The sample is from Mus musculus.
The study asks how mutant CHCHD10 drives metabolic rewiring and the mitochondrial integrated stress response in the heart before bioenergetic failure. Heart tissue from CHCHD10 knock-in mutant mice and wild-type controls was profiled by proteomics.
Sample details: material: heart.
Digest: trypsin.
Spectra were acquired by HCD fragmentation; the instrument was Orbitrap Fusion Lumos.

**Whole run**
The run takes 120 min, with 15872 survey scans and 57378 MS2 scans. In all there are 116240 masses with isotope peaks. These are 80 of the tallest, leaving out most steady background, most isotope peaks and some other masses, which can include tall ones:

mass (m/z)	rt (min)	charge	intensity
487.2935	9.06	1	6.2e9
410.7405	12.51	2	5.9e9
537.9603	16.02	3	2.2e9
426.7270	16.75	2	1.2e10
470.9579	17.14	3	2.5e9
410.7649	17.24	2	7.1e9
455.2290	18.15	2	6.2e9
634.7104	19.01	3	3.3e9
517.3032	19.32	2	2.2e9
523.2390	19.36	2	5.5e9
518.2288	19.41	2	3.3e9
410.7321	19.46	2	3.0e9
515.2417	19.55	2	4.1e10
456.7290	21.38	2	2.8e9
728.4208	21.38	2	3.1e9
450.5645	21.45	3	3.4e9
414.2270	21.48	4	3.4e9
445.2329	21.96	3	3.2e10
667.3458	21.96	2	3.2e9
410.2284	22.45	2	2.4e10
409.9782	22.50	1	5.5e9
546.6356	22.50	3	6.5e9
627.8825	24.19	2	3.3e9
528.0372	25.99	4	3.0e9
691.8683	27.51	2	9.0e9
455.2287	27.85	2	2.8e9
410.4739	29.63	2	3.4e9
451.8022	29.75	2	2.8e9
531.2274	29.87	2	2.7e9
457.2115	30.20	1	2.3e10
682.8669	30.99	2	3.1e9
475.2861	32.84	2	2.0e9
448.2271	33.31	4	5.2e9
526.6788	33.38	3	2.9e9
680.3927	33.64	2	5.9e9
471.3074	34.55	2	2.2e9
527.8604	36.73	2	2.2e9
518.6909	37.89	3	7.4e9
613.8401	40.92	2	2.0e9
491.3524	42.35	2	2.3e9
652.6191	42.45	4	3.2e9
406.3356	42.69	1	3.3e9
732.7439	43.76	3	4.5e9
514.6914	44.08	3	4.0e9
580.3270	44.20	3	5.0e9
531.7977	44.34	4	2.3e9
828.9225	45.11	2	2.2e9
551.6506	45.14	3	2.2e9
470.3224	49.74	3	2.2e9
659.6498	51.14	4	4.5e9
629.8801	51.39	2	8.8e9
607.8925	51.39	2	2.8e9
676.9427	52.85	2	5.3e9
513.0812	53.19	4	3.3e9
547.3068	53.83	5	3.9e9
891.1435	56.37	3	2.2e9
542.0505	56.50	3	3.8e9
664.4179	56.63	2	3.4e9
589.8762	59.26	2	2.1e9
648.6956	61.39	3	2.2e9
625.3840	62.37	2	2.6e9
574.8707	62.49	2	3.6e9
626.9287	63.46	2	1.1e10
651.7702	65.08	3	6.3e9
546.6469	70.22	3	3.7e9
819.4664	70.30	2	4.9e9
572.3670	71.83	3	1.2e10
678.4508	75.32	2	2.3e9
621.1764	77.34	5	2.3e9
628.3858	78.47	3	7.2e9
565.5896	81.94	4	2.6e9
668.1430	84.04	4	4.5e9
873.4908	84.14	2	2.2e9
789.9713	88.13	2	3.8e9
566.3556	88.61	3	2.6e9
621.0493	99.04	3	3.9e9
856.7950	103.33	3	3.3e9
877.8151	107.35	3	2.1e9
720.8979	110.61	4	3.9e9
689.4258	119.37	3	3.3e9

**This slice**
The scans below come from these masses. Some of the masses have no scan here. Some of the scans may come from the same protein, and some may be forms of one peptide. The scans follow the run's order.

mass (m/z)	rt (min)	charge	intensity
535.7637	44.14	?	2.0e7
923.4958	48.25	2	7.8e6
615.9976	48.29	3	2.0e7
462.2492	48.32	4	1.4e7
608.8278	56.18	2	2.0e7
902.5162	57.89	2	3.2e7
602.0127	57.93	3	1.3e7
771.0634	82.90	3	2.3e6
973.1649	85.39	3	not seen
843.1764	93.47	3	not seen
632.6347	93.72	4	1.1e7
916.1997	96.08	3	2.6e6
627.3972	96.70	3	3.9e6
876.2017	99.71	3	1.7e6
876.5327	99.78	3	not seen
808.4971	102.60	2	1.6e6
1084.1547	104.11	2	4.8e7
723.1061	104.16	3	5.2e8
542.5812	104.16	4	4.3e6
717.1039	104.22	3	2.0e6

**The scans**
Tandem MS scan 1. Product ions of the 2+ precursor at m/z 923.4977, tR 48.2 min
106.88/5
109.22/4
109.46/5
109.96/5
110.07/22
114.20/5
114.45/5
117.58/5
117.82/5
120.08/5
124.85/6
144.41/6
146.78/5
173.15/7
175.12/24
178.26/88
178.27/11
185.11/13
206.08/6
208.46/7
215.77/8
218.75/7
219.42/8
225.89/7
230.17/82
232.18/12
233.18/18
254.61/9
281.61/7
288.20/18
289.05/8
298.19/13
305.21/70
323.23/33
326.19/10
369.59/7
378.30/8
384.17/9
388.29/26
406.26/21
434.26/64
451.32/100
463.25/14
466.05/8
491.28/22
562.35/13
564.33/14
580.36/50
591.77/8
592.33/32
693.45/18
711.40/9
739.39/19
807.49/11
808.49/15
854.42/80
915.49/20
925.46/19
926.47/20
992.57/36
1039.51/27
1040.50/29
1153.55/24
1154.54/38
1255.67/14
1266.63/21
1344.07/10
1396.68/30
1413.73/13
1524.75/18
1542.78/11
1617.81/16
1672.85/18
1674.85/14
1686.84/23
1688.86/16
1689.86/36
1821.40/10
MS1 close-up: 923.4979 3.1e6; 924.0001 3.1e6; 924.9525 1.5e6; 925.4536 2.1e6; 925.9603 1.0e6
Fragment annotation:
ion	m/z
immonium F	120.08
cleaved tag	305.21
a1	406.26
b1	434.26
y1	451.32
b2	491.28
y2-H2O	562.35
a3	564.33
y2	580.36
b3	592.33
y3	693.45
a4	711.40
b4	739.39
y4	807.49
b5	854.42
b6	925.46
b6+i	926.47
y6	992.57
b7	1039.51
b7+i	1040.50
b8	1153.55
b9	1266.63
Top hit: (+304.21)-EGTFDANNLEK(+304.21) - 99%

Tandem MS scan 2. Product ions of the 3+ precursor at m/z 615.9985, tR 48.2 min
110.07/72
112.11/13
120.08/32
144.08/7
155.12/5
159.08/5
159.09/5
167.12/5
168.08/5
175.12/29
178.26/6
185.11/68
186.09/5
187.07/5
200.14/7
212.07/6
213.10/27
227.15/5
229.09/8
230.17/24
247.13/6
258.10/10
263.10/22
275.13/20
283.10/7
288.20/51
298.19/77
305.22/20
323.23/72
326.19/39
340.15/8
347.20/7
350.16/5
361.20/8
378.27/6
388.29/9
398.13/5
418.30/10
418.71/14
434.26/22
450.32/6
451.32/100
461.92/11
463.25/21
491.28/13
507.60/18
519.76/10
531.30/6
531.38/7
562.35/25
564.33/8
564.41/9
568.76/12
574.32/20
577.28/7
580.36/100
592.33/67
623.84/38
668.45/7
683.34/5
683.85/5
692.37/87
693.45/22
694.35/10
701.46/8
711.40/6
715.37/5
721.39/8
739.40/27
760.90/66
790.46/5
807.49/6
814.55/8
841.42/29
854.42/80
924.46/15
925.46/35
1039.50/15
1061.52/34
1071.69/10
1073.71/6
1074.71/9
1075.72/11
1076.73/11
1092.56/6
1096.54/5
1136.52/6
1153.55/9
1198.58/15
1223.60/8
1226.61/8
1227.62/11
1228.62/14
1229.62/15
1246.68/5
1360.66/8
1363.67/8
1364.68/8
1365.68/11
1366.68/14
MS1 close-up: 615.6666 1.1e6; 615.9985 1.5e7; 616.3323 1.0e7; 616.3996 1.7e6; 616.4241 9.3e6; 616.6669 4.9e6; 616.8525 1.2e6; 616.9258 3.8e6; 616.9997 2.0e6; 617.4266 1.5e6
Same neutral mass as scan 1, in a different charge state and at about the same time. The peaks in common include scan 1's b5, b6, b7, b8, y1, y2, y3 and y4.
Fragment annotation:
ion	m/z
immonium F	120.08
cleaved tag	305.22
b1	434.26
y1	451.32
b2	491.28
y2-H2O	562.35
a3	564.33
b3-H2O	574.32
y2	580.36
b3	592.33
y3	693.45
a4	711.40
b4-H2O	721.39
b4	739.40
y4-NH3	790.46
y4	807.49
b5	854.42
b6	925.46
b7	1039.50
b8-NH3	1136.52
b8	1153.55
Top hit: (+304.21)-EGTFDANNLEK(+304.21) - 99%

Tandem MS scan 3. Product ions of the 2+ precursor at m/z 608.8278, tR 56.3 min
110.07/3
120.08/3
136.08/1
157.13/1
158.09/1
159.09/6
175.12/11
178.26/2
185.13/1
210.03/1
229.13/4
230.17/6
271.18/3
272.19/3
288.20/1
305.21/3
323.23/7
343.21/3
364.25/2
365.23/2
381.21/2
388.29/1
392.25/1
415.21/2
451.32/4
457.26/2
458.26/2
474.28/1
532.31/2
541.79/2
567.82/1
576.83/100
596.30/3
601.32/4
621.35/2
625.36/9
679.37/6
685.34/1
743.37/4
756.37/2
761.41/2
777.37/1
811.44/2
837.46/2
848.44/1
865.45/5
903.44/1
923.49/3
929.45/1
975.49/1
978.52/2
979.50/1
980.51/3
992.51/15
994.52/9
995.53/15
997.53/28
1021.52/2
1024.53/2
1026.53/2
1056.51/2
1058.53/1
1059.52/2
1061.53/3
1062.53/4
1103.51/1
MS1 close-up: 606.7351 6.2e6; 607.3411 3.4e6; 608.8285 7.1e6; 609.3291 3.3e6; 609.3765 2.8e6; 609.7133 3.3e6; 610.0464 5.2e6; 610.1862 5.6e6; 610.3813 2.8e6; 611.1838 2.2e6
Fragment annotation:
ion	m/z
immonium F	120.08
y1-NH3	158.09
immonium W	159.09
y1	175.12
y2-NH3	271.18
y2	288.20
cleaved tag	305.21
a1	364.25
b1	392.25
y3-NH3	457.26
y3	474.28
b3-CH4SO	532.31
precursor-CH4SO²⁺	576.83
b3	596.30
y4	621.35
b4-CH4SO	679.37
b4	743.37
y6-CH4SO	761.41
b5-CH4SO	865.45
b5	929.45
b6-H2O	1024.53
Top hit: (+304.21)-SGM(+15.99)FWLR - 90%

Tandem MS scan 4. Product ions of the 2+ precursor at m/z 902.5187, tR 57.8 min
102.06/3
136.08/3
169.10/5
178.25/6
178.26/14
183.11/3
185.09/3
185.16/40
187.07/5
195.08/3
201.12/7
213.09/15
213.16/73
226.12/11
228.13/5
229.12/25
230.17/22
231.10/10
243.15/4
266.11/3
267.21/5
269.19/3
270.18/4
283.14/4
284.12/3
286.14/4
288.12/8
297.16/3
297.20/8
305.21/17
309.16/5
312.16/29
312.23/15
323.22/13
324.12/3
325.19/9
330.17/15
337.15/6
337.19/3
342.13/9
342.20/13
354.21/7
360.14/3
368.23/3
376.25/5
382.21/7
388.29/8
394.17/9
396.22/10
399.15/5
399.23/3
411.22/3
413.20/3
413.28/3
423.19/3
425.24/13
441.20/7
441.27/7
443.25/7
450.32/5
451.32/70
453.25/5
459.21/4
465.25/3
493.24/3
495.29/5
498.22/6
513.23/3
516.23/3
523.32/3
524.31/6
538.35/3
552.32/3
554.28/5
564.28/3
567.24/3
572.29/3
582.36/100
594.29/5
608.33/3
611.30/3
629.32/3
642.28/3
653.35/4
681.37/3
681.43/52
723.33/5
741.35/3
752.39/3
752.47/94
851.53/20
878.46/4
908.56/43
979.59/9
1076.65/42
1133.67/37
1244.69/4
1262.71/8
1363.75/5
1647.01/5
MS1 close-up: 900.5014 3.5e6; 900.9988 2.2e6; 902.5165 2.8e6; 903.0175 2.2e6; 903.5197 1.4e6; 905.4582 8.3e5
Fragment annotation:
ion	m/z
immonium E	102.06
int PA	169.10
a2	185.16
int EG	187.07
int VE-CO	201.12
int ET-H2O	213.09
b2	213.16
int GPA	226.12
int AGV	228.13
int VE	229.12
int ET	231.10
int EGP-H2O	266.11
int VAV	270.18
int GPAG	283.14
int EGP	284.12
int TEG	288.12
cleaved tag	305.21
int VET-H2O	312.16
b3	312.23
int PAGV	325.19
int VET	330.17
int ETE-H2O	342.13
int LVE	342.20
int ETE	360.14
int PAGVA	396.22
a4	413.28
b4	441.27
int LVET	443.25
y1	451.32
int VETE	459.21
int PAGVAV	495.29
b5-H2O	524.31
y2	582.36
b6-H2O	653.35
y3	681.43
y4	752.47
y5	851.53
b9-H2O	878.46
y6	908.56
y7	979.59
y8	1076.65
y9	1133.67
y10-H2O	1244.69
y10	1262.71
y11	1363.75
Top hit: VLVETEGPAGVAVMK(+304.21) - 99%

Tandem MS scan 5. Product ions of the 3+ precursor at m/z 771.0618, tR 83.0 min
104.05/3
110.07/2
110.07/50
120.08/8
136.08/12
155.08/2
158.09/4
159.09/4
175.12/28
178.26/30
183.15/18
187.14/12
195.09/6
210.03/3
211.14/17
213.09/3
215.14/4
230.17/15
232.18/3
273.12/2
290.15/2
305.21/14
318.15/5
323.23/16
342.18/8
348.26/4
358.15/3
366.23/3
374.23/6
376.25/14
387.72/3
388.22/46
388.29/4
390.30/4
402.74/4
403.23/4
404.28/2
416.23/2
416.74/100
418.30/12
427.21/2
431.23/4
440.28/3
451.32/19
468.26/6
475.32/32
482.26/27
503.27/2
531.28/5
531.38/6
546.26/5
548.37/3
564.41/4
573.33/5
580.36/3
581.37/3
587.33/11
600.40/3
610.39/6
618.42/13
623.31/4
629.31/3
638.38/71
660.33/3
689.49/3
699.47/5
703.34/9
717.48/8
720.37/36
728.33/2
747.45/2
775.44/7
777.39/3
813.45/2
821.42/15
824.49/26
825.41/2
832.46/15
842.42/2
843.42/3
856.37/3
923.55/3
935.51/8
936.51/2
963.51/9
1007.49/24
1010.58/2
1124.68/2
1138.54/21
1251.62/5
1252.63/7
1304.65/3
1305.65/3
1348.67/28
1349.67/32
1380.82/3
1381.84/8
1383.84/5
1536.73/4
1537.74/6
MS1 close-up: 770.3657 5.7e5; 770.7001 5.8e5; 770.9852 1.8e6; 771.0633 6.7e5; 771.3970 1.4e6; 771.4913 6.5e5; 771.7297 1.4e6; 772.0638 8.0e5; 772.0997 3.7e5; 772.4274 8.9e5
Fragment annotation:
ion	m/z
immonium M	104.05
immonium H	110.07
immonium Y	136.08
int PG	155.08
y1-NH3	158.09
immonium W	159.09
y1	175.12
int PL-CO	183.15
int HG	195.09
int PL	211.14
y2-NH3	273.12
y2	290.15
cleaved tag	305.21
int PGY	318.15
int MPL	342.18
a1	348.26
int YHG	358.15
b1	376.25
b4²⁺	388.22
y3	403.23
b5²⁺	416.74
int PGYL	431.23
b2	475.32
b6²⁺	482.26
int PGYLD	546.26
b8²⁺	587.33
a3	610.39
y5	623.31
int PLMWT	629.31
b3	638.38
y6-NH3	703.34
y6	720.37
a4	747.45
b4	775.44
y7	821.42
b5	832.46
a6	935.51
b6	963.51
y8	1007.49
y9	1138.54
y10	1251.62
y10+i	1252.63
y11	1348.67
y11+i	1349.67
y13	1536.73
y13+i	1537.74
Top hit: (+304.21)-AVYHGMPLMWTPGYLDR - 99%
Another precursor seems to contribute: (+304.21)-LLSVPFEK(+304.21), charge 2, m/z 770.98; its peaks: y1 451.32, b2 531.38, y2 580.36, b3 618.42, b4 717.48, y4 824.49, y5 923.55, y6 1010.58

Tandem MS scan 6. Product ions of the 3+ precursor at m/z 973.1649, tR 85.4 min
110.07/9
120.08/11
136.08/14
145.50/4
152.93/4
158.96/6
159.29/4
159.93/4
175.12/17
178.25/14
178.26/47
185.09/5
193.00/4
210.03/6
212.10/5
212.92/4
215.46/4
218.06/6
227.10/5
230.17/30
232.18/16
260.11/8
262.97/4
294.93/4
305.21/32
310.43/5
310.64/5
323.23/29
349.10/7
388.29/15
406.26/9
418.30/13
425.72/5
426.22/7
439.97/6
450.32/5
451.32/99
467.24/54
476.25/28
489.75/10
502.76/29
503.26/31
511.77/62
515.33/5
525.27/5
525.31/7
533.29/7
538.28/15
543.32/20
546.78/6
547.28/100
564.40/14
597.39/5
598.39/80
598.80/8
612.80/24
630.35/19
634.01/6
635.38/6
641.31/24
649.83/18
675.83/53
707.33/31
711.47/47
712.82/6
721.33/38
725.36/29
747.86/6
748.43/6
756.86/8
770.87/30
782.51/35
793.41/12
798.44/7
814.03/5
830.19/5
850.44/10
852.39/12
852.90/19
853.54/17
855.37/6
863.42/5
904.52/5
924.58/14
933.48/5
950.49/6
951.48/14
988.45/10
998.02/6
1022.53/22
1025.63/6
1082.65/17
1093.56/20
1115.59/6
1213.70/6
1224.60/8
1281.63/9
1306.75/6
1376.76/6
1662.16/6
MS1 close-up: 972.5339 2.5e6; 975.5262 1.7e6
Fragment annotation:
ion	m/z
immonium H	110.07
immonium F	120.08
immonium Y	136.08
int GC(+57.02)	218.06
int C(+57.02)V	260.11
cleaved tag	305.21
int MGC(+57.02)	349.10
b1	406.26
b5²⁺	425.72
b5²⁺+i	426.22
y1	451.32
b6-H2O²⁺	467.24
b6²⁺	476.25
b7-H2O²⁺	502.76
b7-H2O²⁺+i	503.26
b7²⁺	511.77
a2	515.33
b2-H2O	525.31
b8-H2O²⁺	538.28
b2	543.32
b8²⁺	547.28
y2	598.39
b9²⁺	612.80
b3	630.35
b10²⁺	641.31
y3	711.47
b11²⁺	721.33
b12²⁺	770.87
y4	782.51
b4	793.41
b5	850.44
b13²⁺	852.39
b13²⁺+i	852.90
y5	853.54
y6	924.58
b6-H2O	933.48
b6	951.48
b7	1022.53
y7	1025.63
y8	1082.65
b8	1093.56
y9	1213.70
b9	1224.60
b10	1281.63
y10	1376.76
Top hit: (+304.21)-THSYGTAAMGC(+57.02)VYMGTAAALFK(+304.21) with an M+1 precursor - 99%

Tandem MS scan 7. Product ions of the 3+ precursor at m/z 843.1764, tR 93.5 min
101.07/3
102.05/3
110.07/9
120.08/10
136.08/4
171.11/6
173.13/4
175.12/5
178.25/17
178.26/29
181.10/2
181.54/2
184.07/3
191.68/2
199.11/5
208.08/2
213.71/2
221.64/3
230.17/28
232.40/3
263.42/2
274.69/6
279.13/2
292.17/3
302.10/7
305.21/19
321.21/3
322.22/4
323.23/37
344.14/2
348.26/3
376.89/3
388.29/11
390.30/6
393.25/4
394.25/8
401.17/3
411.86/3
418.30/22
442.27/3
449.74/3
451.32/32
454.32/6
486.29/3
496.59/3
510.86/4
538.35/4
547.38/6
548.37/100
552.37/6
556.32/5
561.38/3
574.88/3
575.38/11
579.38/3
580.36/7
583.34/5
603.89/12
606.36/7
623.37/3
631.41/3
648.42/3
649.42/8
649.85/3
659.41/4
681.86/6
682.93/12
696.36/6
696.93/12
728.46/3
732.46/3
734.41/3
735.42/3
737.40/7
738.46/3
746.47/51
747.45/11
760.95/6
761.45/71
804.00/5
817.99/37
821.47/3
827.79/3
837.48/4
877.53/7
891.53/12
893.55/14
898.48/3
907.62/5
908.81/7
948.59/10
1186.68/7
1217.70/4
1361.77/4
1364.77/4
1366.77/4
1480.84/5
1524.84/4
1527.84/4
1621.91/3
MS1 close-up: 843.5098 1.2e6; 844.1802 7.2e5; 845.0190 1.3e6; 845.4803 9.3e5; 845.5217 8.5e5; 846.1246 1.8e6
Fragment annotation:
ion	m/z
immonium E	102.05
immonium F	120.08
int PT-CO	171.11
int PT-H2O	181.10
int PT	199.11
y2²⁺	274.69
cleaved tag	305.21
a1	390.30
b1	418.30
y1	451.32
b3²⁺	454.32
b4²⁺	510.86
y2	548.37
b5²⁺	575.38
b6²⁺	603.89
y3-H2O	631.41
y3	649.42
b7²⁺	696.93
y4-H2O	728.46
int GK(+304.21)LE	732.46
y4	746.47
b8²⁺	761.45
b9²⁺	817.99
b10²⁺	891.53
y5	893.55
b3	907.62
Top hit: (+304.21)-IGK(+304.21)LEGWELFPTPK(+304.21) - 99%

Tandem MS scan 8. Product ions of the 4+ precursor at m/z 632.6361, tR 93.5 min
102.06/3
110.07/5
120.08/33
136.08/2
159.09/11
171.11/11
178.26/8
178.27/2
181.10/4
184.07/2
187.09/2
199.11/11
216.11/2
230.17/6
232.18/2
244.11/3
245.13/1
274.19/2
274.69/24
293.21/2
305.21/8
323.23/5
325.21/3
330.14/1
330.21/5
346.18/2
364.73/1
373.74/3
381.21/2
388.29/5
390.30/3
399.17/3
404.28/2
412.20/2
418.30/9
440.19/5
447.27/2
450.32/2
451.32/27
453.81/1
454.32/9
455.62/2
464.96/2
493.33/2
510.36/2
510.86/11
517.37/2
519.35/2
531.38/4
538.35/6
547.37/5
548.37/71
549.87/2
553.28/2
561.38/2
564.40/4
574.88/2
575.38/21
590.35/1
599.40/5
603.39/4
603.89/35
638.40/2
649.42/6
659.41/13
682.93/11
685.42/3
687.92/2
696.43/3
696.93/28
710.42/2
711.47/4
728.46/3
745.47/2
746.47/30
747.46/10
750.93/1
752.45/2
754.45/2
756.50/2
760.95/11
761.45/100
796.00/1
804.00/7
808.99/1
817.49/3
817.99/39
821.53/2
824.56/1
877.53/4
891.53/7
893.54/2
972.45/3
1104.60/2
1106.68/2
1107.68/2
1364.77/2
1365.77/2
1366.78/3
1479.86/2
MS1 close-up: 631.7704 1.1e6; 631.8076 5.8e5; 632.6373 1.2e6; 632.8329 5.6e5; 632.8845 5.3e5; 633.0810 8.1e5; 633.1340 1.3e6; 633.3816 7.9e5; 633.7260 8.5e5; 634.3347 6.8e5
Same neutral mass as scan 7, in a different charge state and at about the same time. Recurring here: that scan's b9²⁺, b10²⁺, y1, y2, y2²⁺, y3, y4 and y5.
Fragment annotation:
ion	m/z
immonium E	102.06
immonium F	120.08
immonium W	159.09
int PT-CO	171.11
int PT-H2O	181.10
int PT	199.11
int GW-CO	216.11
int GW	244.11
int FP	245.13
y2²⁺	274.69
cleaved tag	305.21
y3²⁺	325.21
int FPT	346.18
y4-H2O²⁺	364.73
y4²⁺	373.74
a1	390.30
b1	418.30
y5²⁺	447.27
y1	451.32
b3²⁺	454.32
b4²⁺	510.86
y2	548.37
b5²⁺	575.38
b6²⁺	603.89
y3	649.42
b7-H2O²⁺	687.92
b7²⁺	696.93
y4-H2O	728.46
y4	746.47
b8-H2O²⁺	752.45
b8²⁺	761.45
b9-H2O²⁺	808.99
b9²⁺	817.99
b10²⁺	891.53
y5	893.54
Top hit: (+304.21)-IGK(+304.21)LEGWELFPTPK(+304.21) - 99%

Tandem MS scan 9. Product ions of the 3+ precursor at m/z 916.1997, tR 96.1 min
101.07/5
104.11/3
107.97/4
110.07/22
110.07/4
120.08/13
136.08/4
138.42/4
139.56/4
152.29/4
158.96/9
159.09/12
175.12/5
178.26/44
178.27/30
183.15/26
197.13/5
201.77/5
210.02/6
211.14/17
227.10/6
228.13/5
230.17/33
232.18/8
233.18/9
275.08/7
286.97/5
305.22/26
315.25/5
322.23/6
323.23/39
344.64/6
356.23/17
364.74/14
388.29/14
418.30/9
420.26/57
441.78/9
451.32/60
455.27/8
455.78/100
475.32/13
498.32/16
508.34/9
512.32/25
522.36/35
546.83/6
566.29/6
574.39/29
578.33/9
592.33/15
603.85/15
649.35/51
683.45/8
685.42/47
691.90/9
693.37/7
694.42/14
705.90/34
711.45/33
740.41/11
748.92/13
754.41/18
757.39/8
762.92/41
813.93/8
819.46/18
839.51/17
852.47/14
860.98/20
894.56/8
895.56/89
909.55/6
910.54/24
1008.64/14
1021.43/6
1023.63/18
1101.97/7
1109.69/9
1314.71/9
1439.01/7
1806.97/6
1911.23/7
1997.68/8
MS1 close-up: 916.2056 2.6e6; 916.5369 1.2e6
Fragment annotation:
ion	m/z
immonium Q	101.07
immonium H	110.07
immonium Y	136.08
int LP-CO	183.15
int LP	211.14
int NL	228.13
int C(+57.02)N	275.08
cleaved tag	305.22
b4²⁺	356.23
b5²⁺	420.26
y1	451.32
b6²⁺	455.78
b2	475.32
b7²⁺	512.32
y2	522.36
y7-NH3²⁺	546.83
b3	574.39
b8²⁺	592.33
b9²⁺	649.35
a4	683.45
y3	685.42
b10²⁺	705.90
b4	711.45
b11-NH3²⁺	754.41
b11²⁺	762.92
b12²⁺	819.46
b5	839.51
b13-H2O²⁺	860.98
y5	895.56
b6	910.54
y6	1008.64
b7	1023.63
y7	1109.69
Top hit: (+304.21)-GLVHQAIC(+57.02)NLNITLPIYAK(+304.21) - 90%

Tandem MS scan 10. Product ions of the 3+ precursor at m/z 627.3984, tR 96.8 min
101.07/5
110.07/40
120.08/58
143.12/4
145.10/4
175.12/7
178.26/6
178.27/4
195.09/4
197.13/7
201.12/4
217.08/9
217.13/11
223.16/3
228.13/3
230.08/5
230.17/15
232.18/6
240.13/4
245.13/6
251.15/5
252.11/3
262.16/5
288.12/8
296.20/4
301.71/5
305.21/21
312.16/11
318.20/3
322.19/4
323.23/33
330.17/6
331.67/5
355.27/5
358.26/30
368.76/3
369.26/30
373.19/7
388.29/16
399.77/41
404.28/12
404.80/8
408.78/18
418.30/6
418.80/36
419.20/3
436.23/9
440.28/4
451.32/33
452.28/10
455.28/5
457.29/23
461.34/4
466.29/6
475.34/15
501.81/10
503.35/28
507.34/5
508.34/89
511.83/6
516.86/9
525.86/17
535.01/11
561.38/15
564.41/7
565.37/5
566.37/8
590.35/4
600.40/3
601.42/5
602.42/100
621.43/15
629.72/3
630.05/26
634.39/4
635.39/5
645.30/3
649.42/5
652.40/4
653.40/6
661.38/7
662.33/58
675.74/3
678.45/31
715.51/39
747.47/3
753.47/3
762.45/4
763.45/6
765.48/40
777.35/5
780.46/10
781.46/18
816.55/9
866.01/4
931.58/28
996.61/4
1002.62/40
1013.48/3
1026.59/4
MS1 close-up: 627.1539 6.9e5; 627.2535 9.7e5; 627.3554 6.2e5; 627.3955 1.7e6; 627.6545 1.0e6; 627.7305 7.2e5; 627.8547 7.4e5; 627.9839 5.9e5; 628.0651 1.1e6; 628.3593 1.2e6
Fragment annotation:
ion	m/z
int GLG	228.13
int TDA	288.12
cleaved tag	305.21
int ITD-H2O	312.16
int ITD	330.17
b1	404.28
y1	451.32
b2	503.35
y2	508.34
b3	602.42
y3	621.43
y4	678.45
b4	715.51
y5-H2O	747.47
y5	765.48
b5	816.55
b6	931.58
b7	1002.62
Top hit: (+304.21)-VVVITDAISGLGK(+304.21) - 99%

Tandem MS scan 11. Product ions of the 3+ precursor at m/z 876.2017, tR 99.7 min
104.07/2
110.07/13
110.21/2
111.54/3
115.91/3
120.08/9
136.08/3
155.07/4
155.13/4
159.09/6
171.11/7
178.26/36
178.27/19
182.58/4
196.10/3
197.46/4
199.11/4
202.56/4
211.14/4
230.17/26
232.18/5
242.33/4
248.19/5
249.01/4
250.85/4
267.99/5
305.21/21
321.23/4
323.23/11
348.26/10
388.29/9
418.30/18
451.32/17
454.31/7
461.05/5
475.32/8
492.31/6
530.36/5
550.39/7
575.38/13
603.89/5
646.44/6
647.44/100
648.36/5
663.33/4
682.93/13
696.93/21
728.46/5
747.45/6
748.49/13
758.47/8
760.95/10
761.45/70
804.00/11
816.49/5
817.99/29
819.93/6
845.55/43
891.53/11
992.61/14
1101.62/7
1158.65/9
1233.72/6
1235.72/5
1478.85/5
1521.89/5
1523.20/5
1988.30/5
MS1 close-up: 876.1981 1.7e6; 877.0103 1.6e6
Against scan 8, this peptide measures about 99.07 Da heavier. Shared peaks include scan 8's b1, b3²⁺, b5²⁺, b6²⁺, b7²⁺, b8²⁺, b9²⁺ and b10²⁺. Moved by the same mass: that scan's y1 to 550.39 (y2 here), y2 to 647.44 (y3 here), y3 to 748.49 (y4 here), y4 to 845.55 (y5 here), y5 to 992.61 (y6 here).
Fragment annotation:
ion	m/z
immonium F	120.08
immonium W	159.09
int PT-CO	171.11
int PT	199.11
cleaved tag	305.21
b1	418.30
b3²⁺	454.31
b2	475.32
int PK(+304.21)	530.36
y2	550.39
b5²⁺	575.38
b6²⁺	603.89
y3	647.44
b7²⁺	696.93
y4	748.49
b8²⁺	761.45
b9²⁺	817.99
y5	845.55
b10²⁺	891.53
y6	992.61
b8	1521.89
Top hit: (+304.21)-IGK(+304.21)LEGWELFPTPK(+304.21)V - 99%

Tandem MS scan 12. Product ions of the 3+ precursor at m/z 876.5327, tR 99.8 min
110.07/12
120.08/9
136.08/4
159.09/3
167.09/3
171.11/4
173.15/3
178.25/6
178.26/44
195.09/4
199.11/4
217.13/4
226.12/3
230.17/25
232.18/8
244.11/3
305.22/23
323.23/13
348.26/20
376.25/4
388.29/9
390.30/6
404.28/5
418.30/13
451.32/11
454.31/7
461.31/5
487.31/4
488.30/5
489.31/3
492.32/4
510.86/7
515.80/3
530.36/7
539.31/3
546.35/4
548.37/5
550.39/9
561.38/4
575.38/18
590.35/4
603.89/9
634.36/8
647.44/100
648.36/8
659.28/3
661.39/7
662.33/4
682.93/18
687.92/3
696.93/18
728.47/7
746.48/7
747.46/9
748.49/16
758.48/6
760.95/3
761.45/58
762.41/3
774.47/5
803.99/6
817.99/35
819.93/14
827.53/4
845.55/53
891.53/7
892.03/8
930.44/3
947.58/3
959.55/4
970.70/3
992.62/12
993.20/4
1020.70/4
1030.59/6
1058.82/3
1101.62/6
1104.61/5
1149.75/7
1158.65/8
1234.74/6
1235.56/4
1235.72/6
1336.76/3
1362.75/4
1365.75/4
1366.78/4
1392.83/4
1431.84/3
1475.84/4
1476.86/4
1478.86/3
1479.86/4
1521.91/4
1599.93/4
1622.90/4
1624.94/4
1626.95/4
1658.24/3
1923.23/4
Fragment annotation:
ion	m/z
immonium F	120.08
immonium W	159.09
int PT-CO	171.11
int PT	199.11
int GW	244.11
cleaved tag	305.22
a1	390.30
b1	418.30
b3²⁺	454.31
b4²⁺	510.86
int PK(+304.21)	530.36
y2	550.39
b5²⁺	575.38
b6²⁺	603.89
y3	647.44
b7-H2O²⁺	687.92
b7²⁺	696.93
int PTPK(+304.21)	728.47
y4	748.49
b8²⁺	761.45
b9²⁺	817.99
y5-H2O	827.53
y5	845.55
b10²⁺	891.53
b10²⁺+i	892.03
y6	992.62
b4	1020.70
b13-NH3²⁺	1030.59
b5	1149.75
y8	1234.74
b8	1521.91
Top hit: (+304.21)-IGK(+304.21)LEGWELFPTPK(+304.21)V with an M+1 precursor - 99%

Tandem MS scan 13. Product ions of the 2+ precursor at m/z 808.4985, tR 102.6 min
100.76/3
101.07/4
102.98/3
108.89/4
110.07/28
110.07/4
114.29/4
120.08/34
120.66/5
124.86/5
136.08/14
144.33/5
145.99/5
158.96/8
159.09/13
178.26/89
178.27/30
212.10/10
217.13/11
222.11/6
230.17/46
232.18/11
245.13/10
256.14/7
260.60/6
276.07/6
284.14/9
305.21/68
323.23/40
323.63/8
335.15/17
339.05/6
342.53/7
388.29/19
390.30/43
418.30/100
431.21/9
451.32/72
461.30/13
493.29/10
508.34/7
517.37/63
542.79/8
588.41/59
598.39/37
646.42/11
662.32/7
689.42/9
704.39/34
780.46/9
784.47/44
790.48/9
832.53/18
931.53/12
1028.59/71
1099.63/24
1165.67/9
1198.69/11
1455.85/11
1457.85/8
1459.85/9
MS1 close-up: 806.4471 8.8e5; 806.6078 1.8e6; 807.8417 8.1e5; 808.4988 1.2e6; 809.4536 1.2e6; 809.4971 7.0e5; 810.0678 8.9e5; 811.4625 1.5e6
Fragment annotation:
ion	m/z
immonium F	120.08
immonium W	159.09
int PF-CO	217.13
int PF	245.13
cleaved tag	305.21
a1	390.30
b1	418.30
int PFW	431.21
y1	451.32
b2	517.37
b3	588.41
y2	598.39
y3	784.47
b5	832.53
y4	931.53
y5	1028.59
y6	1099.63
b7	1165.67
y7	1198.69
Top hit: (+304.21)-IVAPFWFK(+304.21) - 99%

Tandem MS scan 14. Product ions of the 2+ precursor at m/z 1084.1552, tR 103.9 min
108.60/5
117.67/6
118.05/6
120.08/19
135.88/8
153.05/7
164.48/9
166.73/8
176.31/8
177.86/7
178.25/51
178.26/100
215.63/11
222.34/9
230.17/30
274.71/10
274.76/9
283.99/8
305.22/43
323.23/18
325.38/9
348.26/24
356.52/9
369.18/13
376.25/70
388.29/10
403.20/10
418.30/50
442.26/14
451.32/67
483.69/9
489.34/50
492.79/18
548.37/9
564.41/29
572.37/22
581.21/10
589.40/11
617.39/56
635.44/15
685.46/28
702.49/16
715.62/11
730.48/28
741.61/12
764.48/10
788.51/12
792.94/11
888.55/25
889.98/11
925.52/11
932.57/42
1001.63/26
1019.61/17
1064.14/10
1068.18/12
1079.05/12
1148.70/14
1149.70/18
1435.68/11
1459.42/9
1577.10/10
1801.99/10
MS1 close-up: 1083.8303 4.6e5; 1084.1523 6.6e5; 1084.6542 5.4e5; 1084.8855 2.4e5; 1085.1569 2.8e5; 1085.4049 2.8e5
Fragment annotation:
ion	m/z
immonium F	120.08
cleaved tag	305.22
a1	348.26
int PAEA	369.18
b1	376.25
int FSPA	403.20
y1	451.32
b2	489.34
y2	564.41
a3	589.40
b3	617.39
y3	635.44
a4	702.49
b4	730.48
y4	764.48
b6	888.55
y6	932.57
b7	1001.63
y7	1019.61
b8	1148.70
b8+i	1149.70
Top hit: (+304.21)-ALQLGTLFSPAEALK(+304.21) - 99%

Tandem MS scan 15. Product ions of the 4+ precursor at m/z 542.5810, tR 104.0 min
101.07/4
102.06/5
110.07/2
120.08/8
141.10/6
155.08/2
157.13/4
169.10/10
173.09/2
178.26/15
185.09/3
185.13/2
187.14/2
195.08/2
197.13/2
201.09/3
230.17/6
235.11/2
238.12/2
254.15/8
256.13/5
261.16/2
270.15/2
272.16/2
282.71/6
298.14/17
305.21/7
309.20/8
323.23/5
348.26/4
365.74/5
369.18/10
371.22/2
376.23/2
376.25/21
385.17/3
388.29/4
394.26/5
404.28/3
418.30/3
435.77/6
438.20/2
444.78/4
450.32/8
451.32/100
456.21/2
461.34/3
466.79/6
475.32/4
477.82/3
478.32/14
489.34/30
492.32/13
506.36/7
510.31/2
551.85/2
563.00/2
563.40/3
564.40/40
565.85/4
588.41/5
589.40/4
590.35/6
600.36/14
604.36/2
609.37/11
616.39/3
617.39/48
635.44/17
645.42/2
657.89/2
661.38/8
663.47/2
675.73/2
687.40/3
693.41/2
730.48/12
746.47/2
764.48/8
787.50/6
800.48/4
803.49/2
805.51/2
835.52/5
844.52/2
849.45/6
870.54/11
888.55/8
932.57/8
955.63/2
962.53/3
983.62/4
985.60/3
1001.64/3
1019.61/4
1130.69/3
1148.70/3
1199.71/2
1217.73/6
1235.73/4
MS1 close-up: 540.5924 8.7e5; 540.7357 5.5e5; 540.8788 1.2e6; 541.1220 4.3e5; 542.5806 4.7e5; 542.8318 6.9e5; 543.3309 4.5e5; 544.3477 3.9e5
Same neutral mass as scan 14, in a different charge state and at about the same time. Recurring here: scan 14's b7, b8, y1, y2, y3, y4, y6 and y7.
Fragment annotation:
ion	m/z
immonium Q	101.07
immonium E	102.06
immonium F	120.08
int PA-CO	141.10
int AL-CO	157.13
int PA	169.10
int AE-CO	173.09
int SP	185.09
int AL	185.13
int AE	201.09
int FS	235.11
int SPA-H2O	238.12
int LGT-H2O	254.15
int SPA	256.13
int LF	261.16
int LGT	272.16
y2²⁺	282.71
int PAE	298.14
cleaved tag	305.21
a1	348.26
int PAEA	369.18
b1	376.25
int SPAE	385.17
y1	451.32
a2	461.34
y6²⁺	466.79
b2	489.34
y7²⁺	510.31
y2	564.40
a3	589.40
b3	617.39
y3	635.44
b4	730.48
y4-H2O	746.47
y4	764.48
b5	787.50
y5	835.52
b6-H2O	870.54
b6	888.55
y6	932.57
b7-H2O	983.62
b7	1001.64
y7	1019.61
b8-H2O	1130.69
b8	1148.70
b9-H2O	1217.73
b9	1235.73
Top hit: (+304.21)-ALQLGTLFSPAEALK(+304.21) - 99%

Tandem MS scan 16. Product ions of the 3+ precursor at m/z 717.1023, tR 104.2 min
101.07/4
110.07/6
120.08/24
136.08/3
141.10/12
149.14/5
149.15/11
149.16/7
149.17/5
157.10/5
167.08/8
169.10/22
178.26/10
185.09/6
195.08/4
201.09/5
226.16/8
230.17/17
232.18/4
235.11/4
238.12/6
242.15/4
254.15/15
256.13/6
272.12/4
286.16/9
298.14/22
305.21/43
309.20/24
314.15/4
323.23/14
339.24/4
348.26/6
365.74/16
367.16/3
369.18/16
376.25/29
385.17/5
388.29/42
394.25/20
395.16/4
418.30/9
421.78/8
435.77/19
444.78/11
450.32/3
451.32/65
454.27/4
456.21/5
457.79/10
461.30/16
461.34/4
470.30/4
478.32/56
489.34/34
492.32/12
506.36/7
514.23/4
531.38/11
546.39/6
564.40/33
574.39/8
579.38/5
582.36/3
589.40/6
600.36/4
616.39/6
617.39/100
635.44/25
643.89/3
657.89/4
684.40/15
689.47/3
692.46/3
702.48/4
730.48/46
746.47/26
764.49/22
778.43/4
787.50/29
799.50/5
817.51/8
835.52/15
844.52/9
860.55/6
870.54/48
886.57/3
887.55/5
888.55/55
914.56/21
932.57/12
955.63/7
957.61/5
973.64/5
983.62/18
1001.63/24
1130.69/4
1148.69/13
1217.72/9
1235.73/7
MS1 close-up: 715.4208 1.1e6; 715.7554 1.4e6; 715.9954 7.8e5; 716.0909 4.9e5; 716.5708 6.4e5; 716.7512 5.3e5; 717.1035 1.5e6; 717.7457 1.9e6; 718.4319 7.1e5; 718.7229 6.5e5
Fragment annotation: nothing assigned
Top hit: unidentified

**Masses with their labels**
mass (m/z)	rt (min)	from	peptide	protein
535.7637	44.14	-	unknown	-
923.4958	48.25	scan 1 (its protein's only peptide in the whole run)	(+304.21)-EGTFDANNLEK(+304.21)	Mrpl41 (rests on one peptide)
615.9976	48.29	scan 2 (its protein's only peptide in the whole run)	(+304.21)-EGTFDANNLEK(+304.21)	Mrpl41 (rests on one peptide)
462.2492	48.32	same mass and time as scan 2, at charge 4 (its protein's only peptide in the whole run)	(+304.21)-EGTFDANNLEK(+304.21)	Mrpl41 (rests on one peptide)
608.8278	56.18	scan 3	(+304.21)-SGM(+15.99)FWLR	Uqcrc1
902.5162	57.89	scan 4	VLVETEGPAGVAVMK(+304.21)	Eci1
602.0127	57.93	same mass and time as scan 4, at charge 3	VLVETEGPAGVAVMK(+304.21)	Eci1
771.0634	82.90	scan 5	(+304.21)-AVYHGMPLMWTPGYLDR	Mrps27
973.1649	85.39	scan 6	(+304.21)-THSYGTAAMGC(+57.02)VYMGTAAALFK(+304.21) with an M+1 precursor	Ndufa11
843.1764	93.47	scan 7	(+304.21)-IGK(+304.21)LEGWELFPTPK(+304.21)	Ndufa11
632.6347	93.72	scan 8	(+304.21)-IGK(+304.21)LEGWELFPTPK(+304.21)	Ndufa11
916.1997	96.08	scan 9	(+304.21)-GLVHQAIC(+57.02)NLNITLPIYAK(+304.21)	Ank2
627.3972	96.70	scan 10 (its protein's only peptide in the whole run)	(+304.21)-VVVITDAISGLGK(+304.21)	Dhrs7c (rests on one peptide)
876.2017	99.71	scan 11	(+304.21)-IGK(+304.21)LEGWELFPTPK(+304.21)V	Ndufa11
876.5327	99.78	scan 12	(+304.21)-IGK(+304.21)LEGWELFPTPK(+304.21)V with an M+1 precursor	Ndufa11
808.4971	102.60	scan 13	(+304.21)-IVAPFWFK(+304.21)	Eci1
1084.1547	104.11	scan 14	(+304.21)-ALQLGTLFSPAEALK(+304.21)	Eci1
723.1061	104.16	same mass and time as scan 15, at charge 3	(+304.21)-ALQLGTLFSPAEALK(+304.21)	Eci1
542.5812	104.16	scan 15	(+304.21)-ALQLGTLFSPAEALK(+304.21)	Eci1
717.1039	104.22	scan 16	unknown	-

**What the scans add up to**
- Scans 4, 13, 14 and 15: 3 peptides of Enoyl-CoA delta isomerase 1, mitochondrial (Eci1, P42125). These scans cover residues 34-48, 170-177 and 192-206 of its 289 residues.
- Scans 6, 7, 8, 11 and 12: 3 peptides of NADH dehydrogenase [ubiquinone] 1 alpha subcomplex subunit 11 (Ndufa11, Q9D8B4). These scans cover residues 105-141 of its 141 residues.